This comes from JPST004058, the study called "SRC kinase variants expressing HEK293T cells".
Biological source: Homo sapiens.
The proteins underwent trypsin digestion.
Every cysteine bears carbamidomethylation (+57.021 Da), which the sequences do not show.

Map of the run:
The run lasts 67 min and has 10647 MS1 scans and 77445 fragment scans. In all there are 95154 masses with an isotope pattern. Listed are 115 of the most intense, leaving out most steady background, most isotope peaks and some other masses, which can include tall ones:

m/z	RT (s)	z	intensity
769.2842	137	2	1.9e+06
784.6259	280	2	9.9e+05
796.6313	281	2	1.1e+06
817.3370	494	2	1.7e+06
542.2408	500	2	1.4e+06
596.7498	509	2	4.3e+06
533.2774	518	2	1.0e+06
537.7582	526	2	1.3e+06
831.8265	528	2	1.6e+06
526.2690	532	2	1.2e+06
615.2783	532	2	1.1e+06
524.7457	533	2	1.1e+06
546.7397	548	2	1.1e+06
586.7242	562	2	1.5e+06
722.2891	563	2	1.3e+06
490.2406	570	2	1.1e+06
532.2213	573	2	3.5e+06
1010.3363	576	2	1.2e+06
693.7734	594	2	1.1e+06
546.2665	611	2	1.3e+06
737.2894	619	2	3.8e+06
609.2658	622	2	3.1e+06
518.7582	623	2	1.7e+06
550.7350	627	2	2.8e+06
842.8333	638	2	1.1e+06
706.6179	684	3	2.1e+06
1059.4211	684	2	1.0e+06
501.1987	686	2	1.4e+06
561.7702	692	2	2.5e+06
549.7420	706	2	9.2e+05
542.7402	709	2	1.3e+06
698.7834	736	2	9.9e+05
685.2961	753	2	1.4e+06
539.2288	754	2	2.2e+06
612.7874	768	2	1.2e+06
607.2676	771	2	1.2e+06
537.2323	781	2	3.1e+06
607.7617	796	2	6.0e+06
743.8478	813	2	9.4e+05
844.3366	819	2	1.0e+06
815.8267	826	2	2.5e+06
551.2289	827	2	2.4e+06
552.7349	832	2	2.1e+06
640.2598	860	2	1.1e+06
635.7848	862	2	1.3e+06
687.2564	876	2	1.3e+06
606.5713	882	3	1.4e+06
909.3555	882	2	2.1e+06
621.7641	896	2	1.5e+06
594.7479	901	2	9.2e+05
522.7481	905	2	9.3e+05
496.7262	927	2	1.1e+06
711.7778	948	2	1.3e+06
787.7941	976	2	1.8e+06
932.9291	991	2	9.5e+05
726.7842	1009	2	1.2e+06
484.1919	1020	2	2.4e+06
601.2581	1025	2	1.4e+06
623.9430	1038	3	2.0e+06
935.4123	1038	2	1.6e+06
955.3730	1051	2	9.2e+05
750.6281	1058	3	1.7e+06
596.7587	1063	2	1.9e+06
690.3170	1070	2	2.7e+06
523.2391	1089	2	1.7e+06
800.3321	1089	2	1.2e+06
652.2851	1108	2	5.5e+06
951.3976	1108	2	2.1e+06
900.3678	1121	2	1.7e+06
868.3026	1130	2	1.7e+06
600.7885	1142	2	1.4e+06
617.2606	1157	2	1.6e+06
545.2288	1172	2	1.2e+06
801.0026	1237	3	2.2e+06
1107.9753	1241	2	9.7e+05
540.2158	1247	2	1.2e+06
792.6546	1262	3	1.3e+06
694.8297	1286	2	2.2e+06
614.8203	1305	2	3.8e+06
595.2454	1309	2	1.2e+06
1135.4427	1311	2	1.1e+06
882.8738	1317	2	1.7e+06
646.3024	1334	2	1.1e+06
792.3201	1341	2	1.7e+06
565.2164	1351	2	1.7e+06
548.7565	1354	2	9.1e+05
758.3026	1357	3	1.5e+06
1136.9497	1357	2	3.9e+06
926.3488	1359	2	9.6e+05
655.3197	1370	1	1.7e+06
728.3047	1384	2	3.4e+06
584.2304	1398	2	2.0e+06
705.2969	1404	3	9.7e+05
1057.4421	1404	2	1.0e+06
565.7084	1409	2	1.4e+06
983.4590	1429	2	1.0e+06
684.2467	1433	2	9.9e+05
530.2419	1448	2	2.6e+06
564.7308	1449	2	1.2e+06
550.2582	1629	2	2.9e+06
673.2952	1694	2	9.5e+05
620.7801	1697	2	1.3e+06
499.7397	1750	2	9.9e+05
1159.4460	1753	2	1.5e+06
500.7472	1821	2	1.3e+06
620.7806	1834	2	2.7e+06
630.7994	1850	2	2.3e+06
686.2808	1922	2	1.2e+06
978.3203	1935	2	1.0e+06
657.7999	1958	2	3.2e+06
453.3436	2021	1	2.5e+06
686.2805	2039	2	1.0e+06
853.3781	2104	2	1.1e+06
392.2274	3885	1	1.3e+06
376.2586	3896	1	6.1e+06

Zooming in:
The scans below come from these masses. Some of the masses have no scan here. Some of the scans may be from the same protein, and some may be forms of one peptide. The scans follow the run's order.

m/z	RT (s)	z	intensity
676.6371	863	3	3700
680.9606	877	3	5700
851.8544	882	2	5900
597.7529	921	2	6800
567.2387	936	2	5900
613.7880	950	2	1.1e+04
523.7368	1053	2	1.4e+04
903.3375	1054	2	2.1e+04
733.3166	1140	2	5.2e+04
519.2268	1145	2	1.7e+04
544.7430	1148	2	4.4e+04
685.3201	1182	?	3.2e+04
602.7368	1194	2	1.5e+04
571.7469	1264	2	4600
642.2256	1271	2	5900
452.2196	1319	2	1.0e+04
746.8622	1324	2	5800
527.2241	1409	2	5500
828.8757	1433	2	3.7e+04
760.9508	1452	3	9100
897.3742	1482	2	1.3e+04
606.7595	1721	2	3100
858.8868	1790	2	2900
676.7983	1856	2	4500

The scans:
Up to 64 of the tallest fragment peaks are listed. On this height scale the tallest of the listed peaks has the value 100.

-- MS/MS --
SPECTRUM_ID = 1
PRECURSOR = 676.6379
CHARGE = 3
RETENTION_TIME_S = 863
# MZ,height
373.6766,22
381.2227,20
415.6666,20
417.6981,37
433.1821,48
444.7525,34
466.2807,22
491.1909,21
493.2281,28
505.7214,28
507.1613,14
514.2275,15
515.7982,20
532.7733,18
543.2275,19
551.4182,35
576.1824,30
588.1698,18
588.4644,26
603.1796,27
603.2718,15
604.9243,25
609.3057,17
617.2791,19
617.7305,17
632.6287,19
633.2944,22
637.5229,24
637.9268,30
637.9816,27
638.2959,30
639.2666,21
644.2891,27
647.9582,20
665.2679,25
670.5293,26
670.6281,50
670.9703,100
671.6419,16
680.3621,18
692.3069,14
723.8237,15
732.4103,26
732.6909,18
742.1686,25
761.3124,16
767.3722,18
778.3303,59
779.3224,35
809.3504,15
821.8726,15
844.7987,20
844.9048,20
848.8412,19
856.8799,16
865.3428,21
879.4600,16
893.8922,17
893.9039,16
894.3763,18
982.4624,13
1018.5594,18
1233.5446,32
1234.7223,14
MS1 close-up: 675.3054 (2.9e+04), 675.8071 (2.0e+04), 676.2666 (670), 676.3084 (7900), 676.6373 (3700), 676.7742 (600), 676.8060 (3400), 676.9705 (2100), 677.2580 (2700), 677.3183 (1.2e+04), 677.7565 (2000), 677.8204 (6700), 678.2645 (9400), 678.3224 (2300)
What it could be:
- QLSSPNHSPSQSPNQS[+79.9663]PR - 60%
Marked peaks:
precursor-17^3 670.9703
y6 778.3303
precursor-18^3 670.6281
y7^2 433.1821
b8-17^2 417.6981
b12-17 1233.5446
b7-18^2 373.6766
y7 865.3428
y16-98^2 844.9048
b12-17^2 617.2791
y7-98 767.3722
b6-18 609.3057
y16^2 893.8922
y6-17 761.3124
y12-18^2 692.3069
internal PNQS[+79.9663] 507.1613
y9-98 982.4624

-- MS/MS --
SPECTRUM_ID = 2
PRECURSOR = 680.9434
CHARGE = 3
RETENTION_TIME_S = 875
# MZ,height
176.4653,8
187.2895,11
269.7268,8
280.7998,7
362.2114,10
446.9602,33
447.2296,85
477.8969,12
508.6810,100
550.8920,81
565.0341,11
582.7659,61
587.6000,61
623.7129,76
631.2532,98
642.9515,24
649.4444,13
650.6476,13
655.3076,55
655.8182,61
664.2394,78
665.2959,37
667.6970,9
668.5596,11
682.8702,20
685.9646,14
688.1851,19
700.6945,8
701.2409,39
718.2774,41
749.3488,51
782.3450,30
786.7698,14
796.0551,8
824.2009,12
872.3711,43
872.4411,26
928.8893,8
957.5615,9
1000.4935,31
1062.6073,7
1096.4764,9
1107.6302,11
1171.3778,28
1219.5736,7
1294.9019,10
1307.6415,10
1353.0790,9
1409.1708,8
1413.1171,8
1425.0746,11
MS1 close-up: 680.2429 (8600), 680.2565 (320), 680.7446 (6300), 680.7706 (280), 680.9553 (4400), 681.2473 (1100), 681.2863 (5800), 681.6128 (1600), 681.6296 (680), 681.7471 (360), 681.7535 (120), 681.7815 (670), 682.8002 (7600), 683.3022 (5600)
What it could be: no reliable match

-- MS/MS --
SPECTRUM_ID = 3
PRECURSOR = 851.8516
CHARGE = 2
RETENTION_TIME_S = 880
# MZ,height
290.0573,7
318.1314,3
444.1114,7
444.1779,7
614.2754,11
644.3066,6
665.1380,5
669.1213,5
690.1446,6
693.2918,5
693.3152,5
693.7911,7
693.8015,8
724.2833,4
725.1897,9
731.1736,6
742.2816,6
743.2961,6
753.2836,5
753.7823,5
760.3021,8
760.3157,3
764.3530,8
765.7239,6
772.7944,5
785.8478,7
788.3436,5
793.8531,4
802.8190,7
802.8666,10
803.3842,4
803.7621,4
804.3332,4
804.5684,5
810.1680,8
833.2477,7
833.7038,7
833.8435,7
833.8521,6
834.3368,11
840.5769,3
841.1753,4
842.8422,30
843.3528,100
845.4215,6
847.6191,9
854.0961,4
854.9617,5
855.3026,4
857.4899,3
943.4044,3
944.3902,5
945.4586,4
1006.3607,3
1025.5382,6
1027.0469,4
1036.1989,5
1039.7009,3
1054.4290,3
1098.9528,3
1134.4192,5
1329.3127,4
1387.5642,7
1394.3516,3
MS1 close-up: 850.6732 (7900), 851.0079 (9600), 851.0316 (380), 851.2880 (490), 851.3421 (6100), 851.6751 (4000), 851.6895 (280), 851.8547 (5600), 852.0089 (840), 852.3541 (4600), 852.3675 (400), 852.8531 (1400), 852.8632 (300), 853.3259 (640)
What it could be:
- ESTPSEEPSPPHNS[+79.9663]K - 40%
- ESTPSEEPS[+79.9663]PPHNSK - 20%
Marked peaks, assuming the first:
precursor-17^2 843.3528
precursor-18^2 842.8422
precursor-98^2 802.8666
b7 760.3021
y12^2 M+1 693.7911
b7-18 742.2816
y8-98 845.4215
y12-98^2 644.3066
y12^2 693.2918
b9 944.3902
b3 318.1314
y8 943.4044
y9-18 1054.4290

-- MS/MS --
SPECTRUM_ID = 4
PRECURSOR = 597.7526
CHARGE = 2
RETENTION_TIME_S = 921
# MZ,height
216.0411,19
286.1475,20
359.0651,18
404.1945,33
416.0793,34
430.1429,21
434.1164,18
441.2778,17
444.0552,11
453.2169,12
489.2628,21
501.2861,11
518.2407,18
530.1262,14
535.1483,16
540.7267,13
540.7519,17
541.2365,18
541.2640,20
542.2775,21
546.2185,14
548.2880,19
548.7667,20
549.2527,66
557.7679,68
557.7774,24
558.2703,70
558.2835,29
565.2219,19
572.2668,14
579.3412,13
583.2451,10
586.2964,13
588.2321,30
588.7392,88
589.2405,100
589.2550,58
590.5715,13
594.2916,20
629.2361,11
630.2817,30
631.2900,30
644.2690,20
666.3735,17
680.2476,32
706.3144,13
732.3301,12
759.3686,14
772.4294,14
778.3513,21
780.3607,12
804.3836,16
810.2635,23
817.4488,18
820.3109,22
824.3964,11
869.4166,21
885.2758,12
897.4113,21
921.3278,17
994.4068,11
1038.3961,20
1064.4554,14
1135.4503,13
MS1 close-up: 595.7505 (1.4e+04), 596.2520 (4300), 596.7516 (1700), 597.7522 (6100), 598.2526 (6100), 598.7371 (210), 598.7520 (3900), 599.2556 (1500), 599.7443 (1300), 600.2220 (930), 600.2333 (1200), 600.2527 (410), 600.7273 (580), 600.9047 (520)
What it could be:
- REQTDFY[+79.9663]R - 95%
Marked peaks:
precursor-17^2 589.2405
precursor-18^2 588.7392
y4 680.2476
b5 630.2817
b2 286.1475
precursor-98^2 548.7667
y7 1038.3961
y3 565.2219
imm(Y(ph)) 216.0411

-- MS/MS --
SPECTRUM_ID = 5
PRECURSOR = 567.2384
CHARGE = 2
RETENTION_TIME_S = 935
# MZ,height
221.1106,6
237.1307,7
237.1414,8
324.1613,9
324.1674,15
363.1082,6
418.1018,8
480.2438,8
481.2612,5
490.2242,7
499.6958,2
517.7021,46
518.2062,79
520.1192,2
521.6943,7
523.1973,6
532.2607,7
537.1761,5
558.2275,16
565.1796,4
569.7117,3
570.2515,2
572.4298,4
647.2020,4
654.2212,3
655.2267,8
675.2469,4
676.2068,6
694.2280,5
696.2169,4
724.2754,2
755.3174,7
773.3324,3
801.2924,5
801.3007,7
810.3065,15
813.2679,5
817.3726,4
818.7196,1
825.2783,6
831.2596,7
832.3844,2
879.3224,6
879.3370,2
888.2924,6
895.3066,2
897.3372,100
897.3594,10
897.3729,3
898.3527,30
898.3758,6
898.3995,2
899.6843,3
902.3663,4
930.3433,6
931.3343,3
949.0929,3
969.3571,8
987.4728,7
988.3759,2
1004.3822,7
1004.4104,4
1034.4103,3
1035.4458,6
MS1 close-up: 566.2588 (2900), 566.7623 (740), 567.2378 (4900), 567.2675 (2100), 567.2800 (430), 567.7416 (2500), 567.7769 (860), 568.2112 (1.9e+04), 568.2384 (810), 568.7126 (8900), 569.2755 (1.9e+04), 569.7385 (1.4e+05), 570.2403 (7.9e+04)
What it could be:
- VHSSY[+79.9663]FEGK - 99%
Marked peaks:
y7 897.3372
y8^2 517.7021
precursor-18^2 558.2275
b3 324.1674
y6 810.3065
internal SSY[+79.9663] 418.1018
y4 480.2438
b8-18 969.3571
b2 237.1307
b6 801.3007
b7 930.3433
y7-18 879.3224
b5 654.2212
y8 1034.4103

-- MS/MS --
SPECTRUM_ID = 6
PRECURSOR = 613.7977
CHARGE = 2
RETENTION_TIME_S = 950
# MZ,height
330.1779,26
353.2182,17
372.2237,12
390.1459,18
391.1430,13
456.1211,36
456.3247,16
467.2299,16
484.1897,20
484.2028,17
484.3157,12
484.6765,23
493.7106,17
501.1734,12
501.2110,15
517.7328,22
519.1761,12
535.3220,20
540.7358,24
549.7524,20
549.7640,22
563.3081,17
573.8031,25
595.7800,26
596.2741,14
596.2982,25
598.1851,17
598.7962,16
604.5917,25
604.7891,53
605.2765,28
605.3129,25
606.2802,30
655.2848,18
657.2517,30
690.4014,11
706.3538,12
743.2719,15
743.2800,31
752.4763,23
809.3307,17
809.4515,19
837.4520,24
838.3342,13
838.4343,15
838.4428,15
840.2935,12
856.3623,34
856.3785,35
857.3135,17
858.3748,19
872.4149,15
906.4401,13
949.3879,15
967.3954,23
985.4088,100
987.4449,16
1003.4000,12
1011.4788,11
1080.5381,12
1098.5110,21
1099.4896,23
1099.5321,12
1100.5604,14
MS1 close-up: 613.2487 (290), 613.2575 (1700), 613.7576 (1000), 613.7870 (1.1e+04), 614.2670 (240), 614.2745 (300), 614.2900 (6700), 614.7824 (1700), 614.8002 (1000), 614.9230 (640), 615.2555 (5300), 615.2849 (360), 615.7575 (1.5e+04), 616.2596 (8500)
What it could be:
- KLELSHEY[+79.9663]K - 99%
Marked peaks:
y7 985.4088
precursor-18^2 604.7891
y6 856.3623
y5 743.2800
precursor-17^2 605.2765
b7 837.4520
b8^2 540.7358
y7-18 967.3954
y8 1098.5110
y8^2 549.7524
a7 809.4515
y2 390.1459
b3-18 353.2182
y7-18^2 484.2028
internal ELSH 467.2299
b4 484.3157
y3-18 501.1734
b6-18 690.4014

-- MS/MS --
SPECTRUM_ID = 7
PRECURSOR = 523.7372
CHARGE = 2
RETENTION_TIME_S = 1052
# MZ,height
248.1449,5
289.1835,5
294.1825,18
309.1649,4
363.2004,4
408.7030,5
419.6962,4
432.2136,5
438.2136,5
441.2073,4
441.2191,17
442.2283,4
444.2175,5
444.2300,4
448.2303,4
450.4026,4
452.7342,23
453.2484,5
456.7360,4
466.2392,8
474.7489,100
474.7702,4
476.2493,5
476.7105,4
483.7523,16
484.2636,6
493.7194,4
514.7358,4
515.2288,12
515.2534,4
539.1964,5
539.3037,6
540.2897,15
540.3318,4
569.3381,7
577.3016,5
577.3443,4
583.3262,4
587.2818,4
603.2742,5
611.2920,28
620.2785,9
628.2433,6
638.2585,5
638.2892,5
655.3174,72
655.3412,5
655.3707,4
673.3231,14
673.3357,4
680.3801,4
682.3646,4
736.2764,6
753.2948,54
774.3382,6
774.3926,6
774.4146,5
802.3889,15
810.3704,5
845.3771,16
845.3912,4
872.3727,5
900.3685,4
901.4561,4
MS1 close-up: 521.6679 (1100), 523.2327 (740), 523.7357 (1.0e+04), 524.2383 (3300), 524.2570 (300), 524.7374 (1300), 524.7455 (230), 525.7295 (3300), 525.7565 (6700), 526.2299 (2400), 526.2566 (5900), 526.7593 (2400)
What it could be:
- NRTS[+79.9663]VDFK - 80%
- NRT[+79.9663]SVDFK - 15%
Marked peaks, assuming the first:
precursor-98^2 474.7489
b6-98 655.3174
b6 753.2948
y2 294.1825
b4-98 441.2191
b7-98 802.3889
b5-98 540.2897
precursor-17^2 515.2288
b6-17 736.2764
y5-98 577.3016
b4 539.1964
b5 638.2585
a7 872.3727
b7 900.3685
precursor-18^2 514.7358

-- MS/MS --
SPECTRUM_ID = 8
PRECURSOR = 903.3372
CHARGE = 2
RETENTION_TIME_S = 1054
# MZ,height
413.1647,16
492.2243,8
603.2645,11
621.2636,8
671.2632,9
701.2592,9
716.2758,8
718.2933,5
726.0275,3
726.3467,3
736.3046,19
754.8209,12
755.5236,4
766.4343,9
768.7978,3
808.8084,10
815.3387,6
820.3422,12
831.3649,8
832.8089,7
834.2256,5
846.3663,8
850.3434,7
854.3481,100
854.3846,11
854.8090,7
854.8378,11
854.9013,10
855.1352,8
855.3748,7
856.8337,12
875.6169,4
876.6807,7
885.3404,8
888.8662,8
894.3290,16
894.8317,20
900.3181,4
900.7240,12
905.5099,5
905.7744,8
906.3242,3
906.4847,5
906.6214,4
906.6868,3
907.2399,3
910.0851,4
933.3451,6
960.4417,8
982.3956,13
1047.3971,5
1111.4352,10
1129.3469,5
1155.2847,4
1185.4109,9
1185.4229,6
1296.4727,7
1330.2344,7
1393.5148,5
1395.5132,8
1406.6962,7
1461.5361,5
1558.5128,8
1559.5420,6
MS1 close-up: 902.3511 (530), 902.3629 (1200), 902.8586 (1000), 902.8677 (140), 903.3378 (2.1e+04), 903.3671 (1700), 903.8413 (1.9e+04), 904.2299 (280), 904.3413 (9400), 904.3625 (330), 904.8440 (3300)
What it could be:
- PGEEPSEYT[+79.9663]DEEDTK - 50%
- PGEEPS[+79.9663]EYTDEEDTK - 25%
- PGEEPSEY[+79.9663]TDEEDTK - 25%
Marked peaks, assuming the first:
precursor-98^2 854.3481
precursor-17^2 894.8317
y6 736.3046
precursor-18^2 894.3290
b4 413.1647
y8-98 982.3956
y5-18 603.2645
y9-98 1111.4352
b10 1185.4109
y5 621.2636
b13 1558.5128
y4 492.2243
y14^2 854.8090
y10 1296.4727
y11 1393.5148
y6-18 718.2933

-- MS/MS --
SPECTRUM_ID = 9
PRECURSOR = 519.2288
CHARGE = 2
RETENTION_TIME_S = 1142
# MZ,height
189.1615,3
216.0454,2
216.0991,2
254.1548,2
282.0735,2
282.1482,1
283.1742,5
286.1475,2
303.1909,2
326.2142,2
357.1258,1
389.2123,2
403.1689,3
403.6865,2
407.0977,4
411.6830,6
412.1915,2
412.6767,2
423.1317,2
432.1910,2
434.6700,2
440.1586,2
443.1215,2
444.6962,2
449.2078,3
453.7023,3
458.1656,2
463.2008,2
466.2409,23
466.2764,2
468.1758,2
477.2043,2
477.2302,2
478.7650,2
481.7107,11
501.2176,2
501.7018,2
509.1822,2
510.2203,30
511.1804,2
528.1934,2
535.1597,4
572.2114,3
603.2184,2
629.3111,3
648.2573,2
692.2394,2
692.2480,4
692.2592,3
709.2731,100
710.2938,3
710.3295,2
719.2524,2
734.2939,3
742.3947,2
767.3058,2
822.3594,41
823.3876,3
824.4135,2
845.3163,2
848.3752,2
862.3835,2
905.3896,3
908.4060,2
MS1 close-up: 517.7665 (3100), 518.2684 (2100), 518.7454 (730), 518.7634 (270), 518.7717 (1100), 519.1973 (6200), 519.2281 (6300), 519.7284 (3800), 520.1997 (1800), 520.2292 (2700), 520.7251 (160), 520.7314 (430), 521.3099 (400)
What it could be:
- GGTLY[+79.9663]YQR - 90%
Marked peaks:
y4 709.2731
y5 822.3594
precursor-18^2 510.2203
y3 466.2409
y7-18^2 481.7107
y5^2 411.6830
y4-17 692.2480
internal Y[+79.9663]YQ 535.1597
y6-18 905.3896
y5-17^2 403.1689
b5 572.2114
b3 216.0991

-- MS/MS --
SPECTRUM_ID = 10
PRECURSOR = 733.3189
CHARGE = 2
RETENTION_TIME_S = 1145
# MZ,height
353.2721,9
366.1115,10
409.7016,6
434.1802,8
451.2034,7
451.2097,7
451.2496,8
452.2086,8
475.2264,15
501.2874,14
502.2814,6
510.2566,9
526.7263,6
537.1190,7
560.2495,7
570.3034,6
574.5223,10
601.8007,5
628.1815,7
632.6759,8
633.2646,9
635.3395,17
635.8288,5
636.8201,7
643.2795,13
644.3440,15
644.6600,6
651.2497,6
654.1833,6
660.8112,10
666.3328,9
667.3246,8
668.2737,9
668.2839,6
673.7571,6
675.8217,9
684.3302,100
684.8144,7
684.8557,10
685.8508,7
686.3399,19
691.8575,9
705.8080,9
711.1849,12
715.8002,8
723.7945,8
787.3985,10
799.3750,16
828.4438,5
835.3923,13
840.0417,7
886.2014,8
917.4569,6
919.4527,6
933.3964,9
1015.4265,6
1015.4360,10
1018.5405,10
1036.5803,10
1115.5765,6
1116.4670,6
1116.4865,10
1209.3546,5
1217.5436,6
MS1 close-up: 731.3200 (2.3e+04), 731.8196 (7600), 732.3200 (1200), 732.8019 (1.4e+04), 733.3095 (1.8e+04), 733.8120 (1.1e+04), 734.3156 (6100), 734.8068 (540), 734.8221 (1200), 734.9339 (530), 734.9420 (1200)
What it could be:
- IRT[+79.9663]PSYS[+79.9663]PTQR - 75%
- IRT[+79.9663]PSYSPT[+79.9663]QR - 5%
Marked peaks, assuming the first:
precursor-98^2 684.3302
y4 501.2874
y5 668.2737
b3-17 434.1802
b3 451.2034
y8 1015.4265
y5-17 651.2497
y8-98 917.4569
y5-98 570.3034

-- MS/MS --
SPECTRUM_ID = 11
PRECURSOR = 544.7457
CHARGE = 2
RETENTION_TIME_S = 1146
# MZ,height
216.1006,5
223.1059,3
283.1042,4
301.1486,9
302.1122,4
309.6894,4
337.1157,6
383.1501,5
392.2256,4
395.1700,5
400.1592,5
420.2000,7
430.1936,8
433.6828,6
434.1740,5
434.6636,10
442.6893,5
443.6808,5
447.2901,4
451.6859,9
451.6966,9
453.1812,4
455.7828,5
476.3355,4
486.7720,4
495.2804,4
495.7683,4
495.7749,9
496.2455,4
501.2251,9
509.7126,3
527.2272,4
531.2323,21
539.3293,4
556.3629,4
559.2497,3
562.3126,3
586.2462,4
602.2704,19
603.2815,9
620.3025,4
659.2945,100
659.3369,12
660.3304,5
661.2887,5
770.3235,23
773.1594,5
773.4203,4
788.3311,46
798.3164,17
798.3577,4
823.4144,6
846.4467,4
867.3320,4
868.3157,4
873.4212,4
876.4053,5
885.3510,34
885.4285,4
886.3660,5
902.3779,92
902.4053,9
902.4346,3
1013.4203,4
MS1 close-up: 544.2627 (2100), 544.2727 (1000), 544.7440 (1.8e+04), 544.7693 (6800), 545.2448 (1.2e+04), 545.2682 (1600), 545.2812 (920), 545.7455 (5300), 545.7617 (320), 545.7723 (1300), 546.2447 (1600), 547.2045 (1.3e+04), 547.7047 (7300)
What it could be:
- SVNEGAY[+79.9663]IR - 99%
Marked peaks:
y5 659.2945
y7 902.3779
y6 788.3311
y7-17 885.3510
y6-18 770.3235
y3 531.2323
y4 602.2704
y7^2 451.6966
y8^2 501.2251
b3 301.1486
b4 430.1936
y7-18^2 442.6893

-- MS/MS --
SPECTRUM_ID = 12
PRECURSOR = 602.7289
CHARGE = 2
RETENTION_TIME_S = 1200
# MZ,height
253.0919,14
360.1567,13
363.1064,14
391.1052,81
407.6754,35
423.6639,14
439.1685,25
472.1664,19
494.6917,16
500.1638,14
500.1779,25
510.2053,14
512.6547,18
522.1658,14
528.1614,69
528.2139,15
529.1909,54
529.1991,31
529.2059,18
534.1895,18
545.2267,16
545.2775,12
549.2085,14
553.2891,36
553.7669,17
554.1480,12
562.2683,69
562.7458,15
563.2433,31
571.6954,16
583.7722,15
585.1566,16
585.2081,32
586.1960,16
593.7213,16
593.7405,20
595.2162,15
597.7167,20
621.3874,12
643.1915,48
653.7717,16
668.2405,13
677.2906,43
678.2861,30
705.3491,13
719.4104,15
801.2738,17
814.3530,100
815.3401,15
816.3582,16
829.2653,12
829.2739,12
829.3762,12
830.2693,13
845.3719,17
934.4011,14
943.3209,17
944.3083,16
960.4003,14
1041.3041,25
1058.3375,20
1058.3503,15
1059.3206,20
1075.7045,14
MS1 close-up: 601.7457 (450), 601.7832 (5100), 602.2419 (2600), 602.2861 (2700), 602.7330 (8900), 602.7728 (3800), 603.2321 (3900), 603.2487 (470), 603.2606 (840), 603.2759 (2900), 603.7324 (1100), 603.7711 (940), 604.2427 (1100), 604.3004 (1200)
What it could be:
- FY[+79.9663]HDWNDK - 99%
Marked peaks:
y6 814.3530
b2 391.1052
b3 528.1614
y4 562.2683
y7^2 529.1909
b4 643.1915
y5 677.2906
y6^2 407.6754
b7-17 1041.3041
b7 1058.3375
b6^2 472.1664
b6 943.3209
a5 801.2738
y4-17 545.2267
precursor-18^2 593.7213
a2 363.1064
a3 500.1638
internal HD 253.0919
b5 829.2739

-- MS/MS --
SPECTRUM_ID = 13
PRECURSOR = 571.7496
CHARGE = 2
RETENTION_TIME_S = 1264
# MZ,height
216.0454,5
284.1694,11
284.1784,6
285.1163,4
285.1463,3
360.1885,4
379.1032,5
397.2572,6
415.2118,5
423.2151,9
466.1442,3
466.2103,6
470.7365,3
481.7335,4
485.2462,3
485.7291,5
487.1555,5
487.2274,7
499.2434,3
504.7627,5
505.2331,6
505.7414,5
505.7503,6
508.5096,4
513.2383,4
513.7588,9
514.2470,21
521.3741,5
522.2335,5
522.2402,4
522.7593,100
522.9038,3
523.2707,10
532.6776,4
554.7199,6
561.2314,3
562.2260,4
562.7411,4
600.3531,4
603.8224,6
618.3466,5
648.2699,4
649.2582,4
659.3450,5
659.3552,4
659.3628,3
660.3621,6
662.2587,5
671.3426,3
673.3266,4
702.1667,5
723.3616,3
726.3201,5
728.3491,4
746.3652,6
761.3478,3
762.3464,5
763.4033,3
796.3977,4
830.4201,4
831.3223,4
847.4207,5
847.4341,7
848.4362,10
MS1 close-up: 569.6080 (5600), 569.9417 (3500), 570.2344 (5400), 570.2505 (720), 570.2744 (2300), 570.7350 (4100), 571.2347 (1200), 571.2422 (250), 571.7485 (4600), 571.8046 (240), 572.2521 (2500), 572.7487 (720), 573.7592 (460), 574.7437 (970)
What it could be:
- S[+79.9663]QSTFDIHK - 80%
- SQS[+79.9663]TFDIHK - 15%
Marked peaks, assuming the first:
precursor-98^2 522.7593
y2 284.1694
y7 847.4341
y3 397.2572
y7-18^2 415.2118
precursor-18^2 562.7411
y5 659.3552
b6-98 648.2699
y7-17 830.4201
b3-98 285.1163
b7-98 761.3478

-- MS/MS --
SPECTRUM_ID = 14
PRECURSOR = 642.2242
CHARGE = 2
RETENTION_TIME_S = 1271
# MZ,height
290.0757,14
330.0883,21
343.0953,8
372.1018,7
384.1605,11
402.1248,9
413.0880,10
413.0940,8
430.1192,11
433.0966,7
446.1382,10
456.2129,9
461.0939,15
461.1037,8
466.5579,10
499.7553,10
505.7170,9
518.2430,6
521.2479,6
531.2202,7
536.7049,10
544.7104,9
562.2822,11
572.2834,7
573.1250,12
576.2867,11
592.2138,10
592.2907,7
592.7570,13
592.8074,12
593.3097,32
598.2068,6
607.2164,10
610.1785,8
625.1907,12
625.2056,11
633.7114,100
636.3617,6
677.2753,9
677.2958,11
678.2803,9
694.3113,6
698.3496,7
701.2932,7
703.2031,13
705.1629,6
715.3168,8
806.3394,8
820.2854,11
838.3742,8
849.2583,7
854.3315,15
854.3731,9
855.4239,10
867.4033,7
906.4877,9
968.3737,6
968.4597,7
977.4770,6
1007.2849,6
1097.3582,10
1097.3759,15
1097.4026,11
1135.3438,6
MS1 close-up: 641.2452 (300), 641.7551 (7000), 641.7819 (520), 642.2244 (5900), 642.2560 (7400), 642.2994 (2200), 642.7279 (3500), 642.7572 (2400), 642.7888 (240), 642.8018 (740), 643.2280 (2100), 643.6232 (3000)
What it could be:
- WY[+79.9663]CQMCQK - 99%
Marked peaks:
precursor-17^2 633.7114
y6 854.3315
b2 430.1192
y7 1097.3582
a2 402.1248
y5-17 677.2753
b5 849.2583
y5 694.3113

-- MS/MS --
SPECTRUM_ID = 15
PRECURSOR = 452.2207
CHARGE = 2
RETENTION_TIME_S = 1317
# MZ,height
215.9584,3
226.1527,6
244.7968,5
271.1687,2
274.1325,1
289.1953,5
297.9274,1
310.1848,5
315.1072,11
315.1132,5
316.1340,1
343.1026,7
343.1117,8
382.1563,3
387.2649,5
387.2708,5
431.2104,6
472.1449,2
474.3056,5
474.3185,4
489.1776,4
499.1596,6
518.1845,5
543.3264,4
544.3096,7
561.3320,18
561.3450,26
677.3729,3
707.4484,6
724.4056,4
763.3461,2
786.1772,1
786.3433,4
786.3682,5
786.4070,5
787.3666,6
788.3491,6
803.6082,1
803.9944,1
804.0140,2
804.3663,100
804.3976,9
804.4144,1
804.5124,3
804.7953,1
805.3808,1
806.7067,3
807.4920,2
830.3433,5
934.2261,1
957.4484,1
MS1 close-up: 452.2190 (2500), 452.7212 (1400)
What it could be:
- VY[+79.9663]SSVLR - 99%
Marked peaks:
y6 804.3663
y5 561.3320
b2 343.1026
y5-17 544.3096
b4-18 499.1596
a2 315.1132
y4 474.3056
y3 387.2708
y5-18 543.3264
y6-18 786.3433

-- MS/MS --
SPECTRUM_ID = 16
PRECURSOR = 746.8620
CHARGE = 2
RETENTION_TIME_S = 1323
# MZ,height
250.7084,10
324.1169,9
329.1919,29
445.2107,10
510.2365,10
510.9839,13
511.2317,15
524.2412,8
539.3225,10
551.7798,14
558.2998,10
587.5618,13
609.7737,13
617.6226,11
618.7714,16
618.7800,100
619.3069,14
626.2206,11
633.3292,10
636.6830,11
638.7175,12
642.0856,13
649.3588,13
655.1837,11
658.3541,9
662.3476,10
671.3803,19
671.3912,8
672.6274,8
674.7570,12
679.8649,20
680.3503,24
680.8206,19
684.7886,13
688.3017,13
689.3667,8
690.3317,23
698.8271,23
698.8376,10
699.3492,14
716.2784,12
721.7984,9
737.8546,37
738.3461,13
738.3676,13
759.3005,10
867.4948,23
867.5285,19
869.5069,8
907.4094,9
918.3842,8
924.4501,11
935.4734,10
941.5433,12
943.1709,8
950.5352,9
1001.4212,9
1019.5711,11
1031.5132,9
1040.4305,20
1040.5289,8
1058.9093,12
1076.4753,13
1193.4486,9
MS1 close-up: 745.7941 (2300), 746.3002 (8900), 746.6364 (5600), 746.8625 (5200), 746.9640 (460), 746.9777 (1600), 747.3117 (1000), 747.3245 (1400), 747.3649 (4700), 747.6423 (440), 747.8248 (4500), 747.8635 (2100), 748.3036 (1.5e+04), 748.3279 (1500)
What it could be:
- QQTST[+79.9663]PVLTQPGR - 80%
- QQTS[+79.9663]TPVLTQPGR - 5%
Marked peaks, assuming the first:
precursor-18^2 737.8546
y3 329.1919
y8 867.4948
y6 671.3803
precursor-17^2 738.3461
b5 626.2206
b4 445.2107
y5 558.2998
y9-98 950.5352
b8-17 918.3842

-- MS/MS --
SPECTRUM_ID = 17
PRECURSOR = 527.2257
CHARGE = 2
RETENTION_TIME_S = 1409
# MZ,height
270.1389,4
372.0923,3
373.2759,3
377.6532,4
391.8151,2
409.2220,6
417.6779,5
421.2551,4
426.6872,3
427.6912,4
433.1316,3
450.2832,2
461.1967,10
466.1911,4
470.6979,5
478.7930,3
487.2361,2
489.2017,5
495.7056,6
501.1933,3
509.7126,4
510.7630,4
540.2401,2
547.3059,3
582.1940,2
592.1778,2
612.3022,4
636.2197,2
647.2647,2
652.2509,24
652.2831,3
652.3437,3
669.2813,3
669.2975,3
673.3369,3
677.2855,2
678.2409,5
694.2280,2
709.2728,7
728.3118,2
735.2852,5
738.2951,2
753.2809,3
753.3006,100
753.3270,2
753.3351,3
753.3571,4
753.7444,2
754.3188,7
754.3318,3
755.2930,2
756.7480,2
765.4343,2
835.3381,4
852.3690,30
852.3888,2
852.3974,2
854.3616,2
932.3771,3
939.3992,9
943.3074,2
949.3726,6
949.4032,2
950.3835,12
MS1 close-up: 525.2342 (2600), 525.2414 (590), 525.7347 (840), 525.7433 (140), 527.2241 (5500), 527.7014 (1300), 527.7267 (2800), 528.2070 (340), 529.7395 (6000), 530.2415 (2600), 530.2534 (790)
What it could be:
- NSVTY[+79.9663]SFR - 99%
Marked peaks:
y5 753.3006
y6 852.3690
y4 652.2509
y7-18^2 461.1967
y7 939.3992
y3 409.2220
y5-18 735.2852
y6-18^2 417.6779
y6-17 835.3381
y6^2 426.6872

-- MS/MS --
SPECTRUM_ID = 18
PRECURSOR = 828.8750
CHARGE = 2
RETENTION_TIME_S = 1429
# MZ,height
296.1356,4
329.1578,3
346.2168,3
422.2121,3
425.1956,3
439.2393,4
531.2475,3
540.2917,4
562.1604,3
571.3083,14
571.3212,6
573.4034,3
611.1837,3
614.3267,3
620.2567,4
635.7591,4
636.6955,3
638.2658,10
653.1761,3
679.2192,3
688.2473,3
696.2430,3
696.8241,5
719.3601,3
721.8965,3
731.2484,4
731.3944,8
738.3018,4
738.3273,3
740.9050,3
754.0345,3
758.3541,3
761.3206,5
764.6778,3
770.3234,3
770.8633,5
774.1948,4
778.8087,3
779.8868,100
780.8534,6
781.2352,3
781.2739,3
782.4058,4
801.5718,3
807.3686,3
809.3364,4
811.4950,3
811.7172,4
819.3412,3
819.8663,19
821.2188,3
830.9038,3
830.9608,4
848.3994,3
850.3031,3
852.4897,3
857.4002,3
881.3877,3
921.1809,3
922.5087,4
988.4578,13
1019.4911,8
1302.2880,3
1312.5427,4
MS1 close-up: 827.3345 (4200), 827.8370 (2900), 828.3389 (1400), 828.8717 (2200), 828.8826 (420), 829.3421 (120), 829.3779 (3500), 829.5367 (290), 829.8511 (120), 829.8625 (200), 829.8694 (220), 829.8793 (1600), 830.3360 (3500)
What it could be:
- RNS[+79.9663]VTPLAS[+79.9663]PEPTK - 80%
- RNSVT[+79.9663]PLAS[+79.9663]PEPTK - 10%
Marked peaks, assuming the first:
precursor-98^2 779.8868
precursor-18^2 819.8663
y5 571.3083
b9-98 988.4578
b5 638.2658
y9 1019.4911
b5-98 540.2917
b5-18 620.2567
y6 738.3018
b4-98 439.2393
b11 1312.5427
y7 809.3364
b7 848.3994

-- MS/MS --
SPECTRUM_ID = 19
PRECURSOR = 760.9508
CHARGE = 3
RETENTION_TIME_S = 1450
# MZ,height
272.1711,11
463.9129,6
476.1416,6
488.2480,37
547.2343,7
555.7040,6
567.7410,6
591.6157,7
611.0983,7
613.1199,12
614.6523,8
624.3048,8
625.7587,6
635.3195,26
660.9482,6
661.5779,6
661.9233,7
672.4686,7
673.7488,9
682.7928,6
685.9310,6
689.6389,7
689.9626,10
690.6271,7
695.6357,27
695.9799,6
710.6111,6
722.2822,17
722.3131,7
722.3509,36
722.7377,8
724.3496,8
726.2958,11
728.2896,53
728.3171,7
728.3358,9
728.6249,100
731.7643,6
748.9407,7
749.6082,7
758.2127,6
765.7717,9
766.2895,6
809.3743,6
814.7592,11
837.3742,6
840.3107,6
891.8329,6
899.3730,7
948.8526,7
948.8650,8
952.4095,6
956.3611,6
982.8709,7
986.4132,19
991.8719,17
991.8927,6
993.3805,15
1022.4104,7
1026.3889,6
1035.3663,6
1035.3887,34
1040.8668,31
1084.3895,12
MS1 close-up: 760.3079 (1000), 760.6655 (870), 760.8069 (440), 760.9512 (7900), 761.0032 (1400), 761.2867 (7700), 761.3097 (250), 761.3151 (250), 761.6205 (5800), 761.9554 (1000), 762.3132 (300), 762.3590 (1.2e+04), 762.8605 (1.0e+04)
What it could be:
- LSSSDRY[+79.9663]S[+79.9663]DASDDSFSEPR - 20%
- LSSS[+79.9663]DRY[+79.9663]SDASDDSFSEPR - 15%
- LSSS[+79.9663]DRYS[+79.9663]DASDDSFSEPR - 10%
- LSS[+79.9663]SDRY[+79.9663]SDASDDSFSEPR - 10%
Marked peaks, assuming the first:
precursor-98^3 M+1 728.6249
precursor-98^3 728.2896
y4 488.2480
y6 722.3509
y18-98^2 1035.3887
y17^2 1040.8668
y5 635.3195
y17-98^2 991.8719
y18^2 1084.3895
y2 272.1711
b14-18^2 814.7592
b12-98^2 673.7488
b12^2 722.7377
y9-17 1022.4104
y10-17^2 547.2343
b17-98^2 956.3611
b16-98^2 891.8329
y7 837.3742
y8 952.4095

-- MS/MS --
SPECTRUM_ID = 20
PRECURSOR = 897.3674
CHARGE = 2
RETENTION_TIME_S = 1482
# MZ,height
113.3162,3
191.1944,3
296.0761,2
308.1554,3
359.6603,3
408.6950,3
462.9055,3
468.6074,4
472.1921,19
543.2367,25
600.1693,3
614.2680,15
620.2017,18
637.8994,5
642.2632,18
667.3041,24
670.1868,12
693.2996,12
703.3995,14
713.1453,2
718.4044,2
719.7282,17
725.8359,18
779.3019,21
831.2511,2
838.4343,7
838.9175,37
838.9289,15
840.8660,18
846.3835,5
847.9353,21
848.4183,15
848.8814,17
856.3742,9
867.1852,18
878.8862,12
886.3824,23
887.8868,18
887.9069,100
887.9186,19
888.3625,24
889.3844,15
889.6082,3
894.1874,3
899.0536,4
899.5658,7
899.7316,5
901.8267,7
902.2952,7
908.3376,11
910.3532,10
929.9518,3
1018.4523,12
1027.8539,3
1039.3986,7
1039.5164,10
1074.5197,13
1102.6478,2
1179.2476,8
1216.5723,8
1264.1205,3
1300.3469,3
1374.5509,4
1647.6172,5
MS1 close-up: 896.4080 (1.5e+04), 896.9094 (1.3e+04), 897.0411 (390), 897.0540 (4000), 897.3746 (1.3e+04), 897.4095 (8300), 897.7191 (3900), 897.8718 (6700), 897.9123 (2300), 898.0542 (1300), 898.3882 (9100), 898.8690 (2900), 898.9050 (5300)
What it could be:
- KGAY[+79.9663]AAIMEEDDEGSK - 90%
Marked peaks:
precursor-18^2 888.3625
b8 886.3824
y7 779.3019
b6 642.2632
a6 614.2680
y8 908.3376
y9 1039.3986
b15 1647.6172
b12 1374.5509

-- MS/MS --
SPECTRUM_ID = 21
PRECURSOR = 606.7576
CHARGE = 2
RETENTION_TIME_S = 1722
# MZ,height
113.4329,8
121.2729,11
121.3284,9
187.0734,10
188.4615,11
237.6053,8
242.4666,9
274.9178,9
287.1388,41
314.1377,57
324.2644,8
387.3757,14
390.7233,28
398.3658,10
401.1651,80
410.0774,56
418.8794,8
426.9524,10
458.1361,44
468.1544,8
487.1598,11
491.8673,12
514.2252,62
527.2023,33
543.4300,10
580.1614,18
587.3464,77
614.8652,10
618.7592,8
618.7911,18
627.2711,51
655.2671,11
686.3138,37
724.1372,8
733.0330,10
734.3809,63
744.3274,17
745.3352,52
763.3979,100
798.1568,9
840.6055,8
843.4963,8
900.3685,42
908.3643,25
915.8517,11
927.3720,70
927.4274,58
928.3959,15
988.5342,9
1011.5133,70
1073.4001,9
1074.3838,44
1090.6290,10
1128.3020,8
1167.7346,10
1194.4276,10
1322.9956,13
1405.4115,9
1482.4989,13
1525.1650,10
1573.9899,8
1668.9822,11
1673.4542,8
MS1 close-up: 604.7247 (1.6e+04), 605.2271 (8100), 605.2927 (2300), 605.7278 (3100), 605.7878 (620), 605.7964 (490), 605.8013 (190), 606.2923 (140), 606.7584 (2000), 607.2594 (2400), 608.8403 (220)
What it could be:
- DAVDWVHY[+79.9663]K - 90%
Marked peaks:
b4 401.1651
y6 927.3720
b6 686.3138
y3 527.2023
b2 187.0734

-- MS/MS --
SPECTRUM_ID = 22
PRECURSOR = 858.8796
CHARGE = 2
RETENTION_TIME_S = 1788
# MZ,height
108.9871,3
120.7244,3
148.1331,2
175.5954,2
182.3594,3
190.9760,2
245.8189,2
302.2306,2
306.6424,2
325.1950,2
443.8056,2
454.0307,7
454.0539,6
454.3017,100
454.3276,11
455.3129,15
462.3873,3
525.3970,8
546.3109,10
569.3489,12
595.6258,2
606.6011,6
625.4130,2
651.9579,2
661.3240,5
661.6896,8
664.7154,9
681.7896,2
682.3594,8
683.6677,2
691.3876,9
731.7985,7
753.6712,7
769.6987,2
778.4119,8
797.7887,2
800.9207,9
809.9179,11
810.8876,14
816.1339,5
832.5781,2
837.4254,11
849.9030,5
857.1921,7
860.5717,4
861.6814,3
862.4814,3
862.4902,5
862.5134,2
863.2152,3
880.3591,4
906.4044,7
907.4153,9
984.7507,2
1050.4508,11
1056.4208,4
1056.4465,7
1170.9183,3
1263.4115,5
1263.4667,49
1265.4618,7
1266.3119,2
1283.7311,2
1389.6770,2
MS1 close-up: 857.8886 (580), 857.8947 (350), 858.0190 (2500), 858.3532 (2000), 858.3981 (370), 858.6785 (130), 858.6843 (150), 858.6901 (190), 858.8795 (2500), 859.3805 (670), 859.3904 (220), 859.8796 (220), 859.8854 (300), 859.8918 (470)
What it could be:
- RFIEDEDY[+79.9663]DPPIK - 85%
Marked peaks:
y4 454.3017
b9 1263.4667
b4 546.3109
b5 661.3240
y8 1056.4208

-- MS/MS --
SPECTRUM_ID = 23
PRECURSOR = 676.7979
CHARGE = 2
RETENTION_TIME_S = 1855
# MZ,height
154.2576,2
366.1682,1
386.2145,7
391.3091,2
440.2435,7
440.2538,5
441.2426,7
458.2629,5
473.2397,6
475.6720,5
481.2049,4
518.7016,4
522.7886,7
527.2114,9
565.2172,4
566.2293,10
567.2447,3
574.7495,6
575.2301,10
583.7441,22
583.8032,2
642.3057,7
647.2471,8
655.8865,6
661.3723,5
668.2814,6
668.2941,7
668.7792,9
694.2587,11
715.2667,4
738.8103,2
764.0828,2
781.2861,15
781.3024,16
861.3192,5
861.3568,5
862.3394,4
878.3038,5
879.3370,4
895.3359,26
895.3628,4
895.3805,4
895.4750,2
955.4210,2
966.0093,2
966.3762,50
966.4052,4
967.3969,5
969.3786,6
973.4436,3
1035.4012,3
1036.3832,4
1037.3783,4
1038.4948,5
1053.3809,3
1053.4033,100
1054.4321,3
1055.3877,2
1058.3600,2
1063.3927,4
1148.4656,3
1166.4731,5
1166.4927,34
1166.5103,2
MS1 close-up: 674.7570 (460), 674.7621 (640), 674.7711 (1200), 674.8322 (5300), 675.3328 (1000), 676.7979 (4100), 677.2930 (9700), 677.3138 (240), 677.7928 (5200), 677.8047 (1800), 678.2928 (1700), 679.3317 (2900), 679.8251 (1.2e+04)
What it could be:
- SVLSANSEY[+79.9663]FR - 99%
Marked peaks:
y8 1053.4033
y7 966.3762
y9 1166.4927
y6 895.3359
y9^2 583.7441
y5 781.2861
y4 694.2587
y9-17^2 575.2301
y8^2 527.2114
b7-17 642.3057
y9-18^2 574.7495
precursor-17^2 668.2814
b5-18 440.2538
y6-17 878.3038
b5 458.2629
y3 565.2172
y8-17^2 518.7016
y8-17 M+1 1037.3783
y8-17 1036.3832
y8-18 1035.4012
y9-18 1148.4656

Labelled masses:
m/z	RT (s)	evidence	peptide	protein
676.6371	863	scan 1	QLSSPNHSPSQSPNQS[+79.9663]PR (uncertain)	FMN2, if the peptide is right
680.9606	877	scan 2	not assigned	-
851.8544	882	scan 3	ESTPSEEPSPPHNS[+79.9663]K (only a guess)	ARHGAP21, if the peptide is right
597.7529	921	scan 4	REQTDFY[+79.9663]R	CHD8
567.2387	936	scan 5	VHSSY[+79.9663]FEGK	IQSEC1
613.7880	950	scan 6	KLELSHEY[+79.9663]K	CHD8
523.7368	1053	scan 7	NRTS[+79.9663]VDFK (site uncertain)	NT5C2
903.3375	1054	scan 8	PGEEPSEYT[+79.9663]DEEDTK (site uncertain)	PGRMC2
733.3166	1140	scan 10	IRT[+79.9663]PSYS[+79.9663]PTQR (uncertain)	KMT2A, if the peptide is right
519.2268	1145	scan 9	GGTLY[+79.9663]YQR	ZBTB11
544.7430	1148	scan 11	SVNEGAY[+79.9663]IR	ZBTB11
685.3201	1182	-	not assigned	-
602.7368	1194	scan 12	FY[+79.9663]HDWNDK	OLA1
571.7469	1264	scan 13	S[+79.9663]QSTFDIHK (site uncertain)	CHD8
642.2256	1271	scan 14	WY[+79.9663]CQMCQK	KIN
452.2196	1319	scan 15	VY[+79.9663]SSVLR	CCZ1
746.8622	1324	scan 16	QQTST[+79.9663]PVLTQPGR (site uncertain)	ARHGAP21
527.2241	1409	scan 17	NSVTY[+79.9663]SFR	IQSEC1
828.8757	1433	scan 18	RNS[+79.9663]VTPLAS[+79.9663]PEPTK (site uncertain)	PFKFB3
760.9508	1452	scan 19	LSSSDRY[+79.9663]S[+79.9663]DASDDSFSEPR (only a guess)	CTPS2, if the peptide is right
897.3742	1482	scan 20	KGAY[+79.9663]AAIMEEDDEGSK	CHD8
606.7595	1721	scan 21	DAVDWVHY[+79.9663]K	NT5C2
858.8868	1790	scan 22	RFIEDEDY[+79.9663]DPPIK	KMT2A
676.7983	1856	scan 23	SVLSANSEY[+79.9663]FR	ZBTB11

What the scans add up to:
- Scans 4, 6, 13 and 20: 4 peptides of Chromodomain-helicase-DNA-binding protein 8 (CHD8, Q9HCK8). These scans cover residues 798-806, 1309-1324, 1540-1548 and 1801-1808 of its 2581 residues.
- Scans 5 and 17: 2 peptides of IQ motif and SEC7 domain-containing protein 1 (IQSEC1, Q6DN90). These scans cover residues 187-195 and 796-803 of its 963 residues.
- Scans 7 and 21: 2 peptides of Cytosolic purine 5'-nucleotidase (NT5C2, P49902). These scans cover residues 203-211 and 508-515 of its 561 residues.
- Scans 9, 11 and 23: 3 peptides of Zinc finger and BTB domain-containing protein 11 (ZBTB11, O95625). These scans cover residues 44-51, 230-240 and 511-519 of its 1053 residues.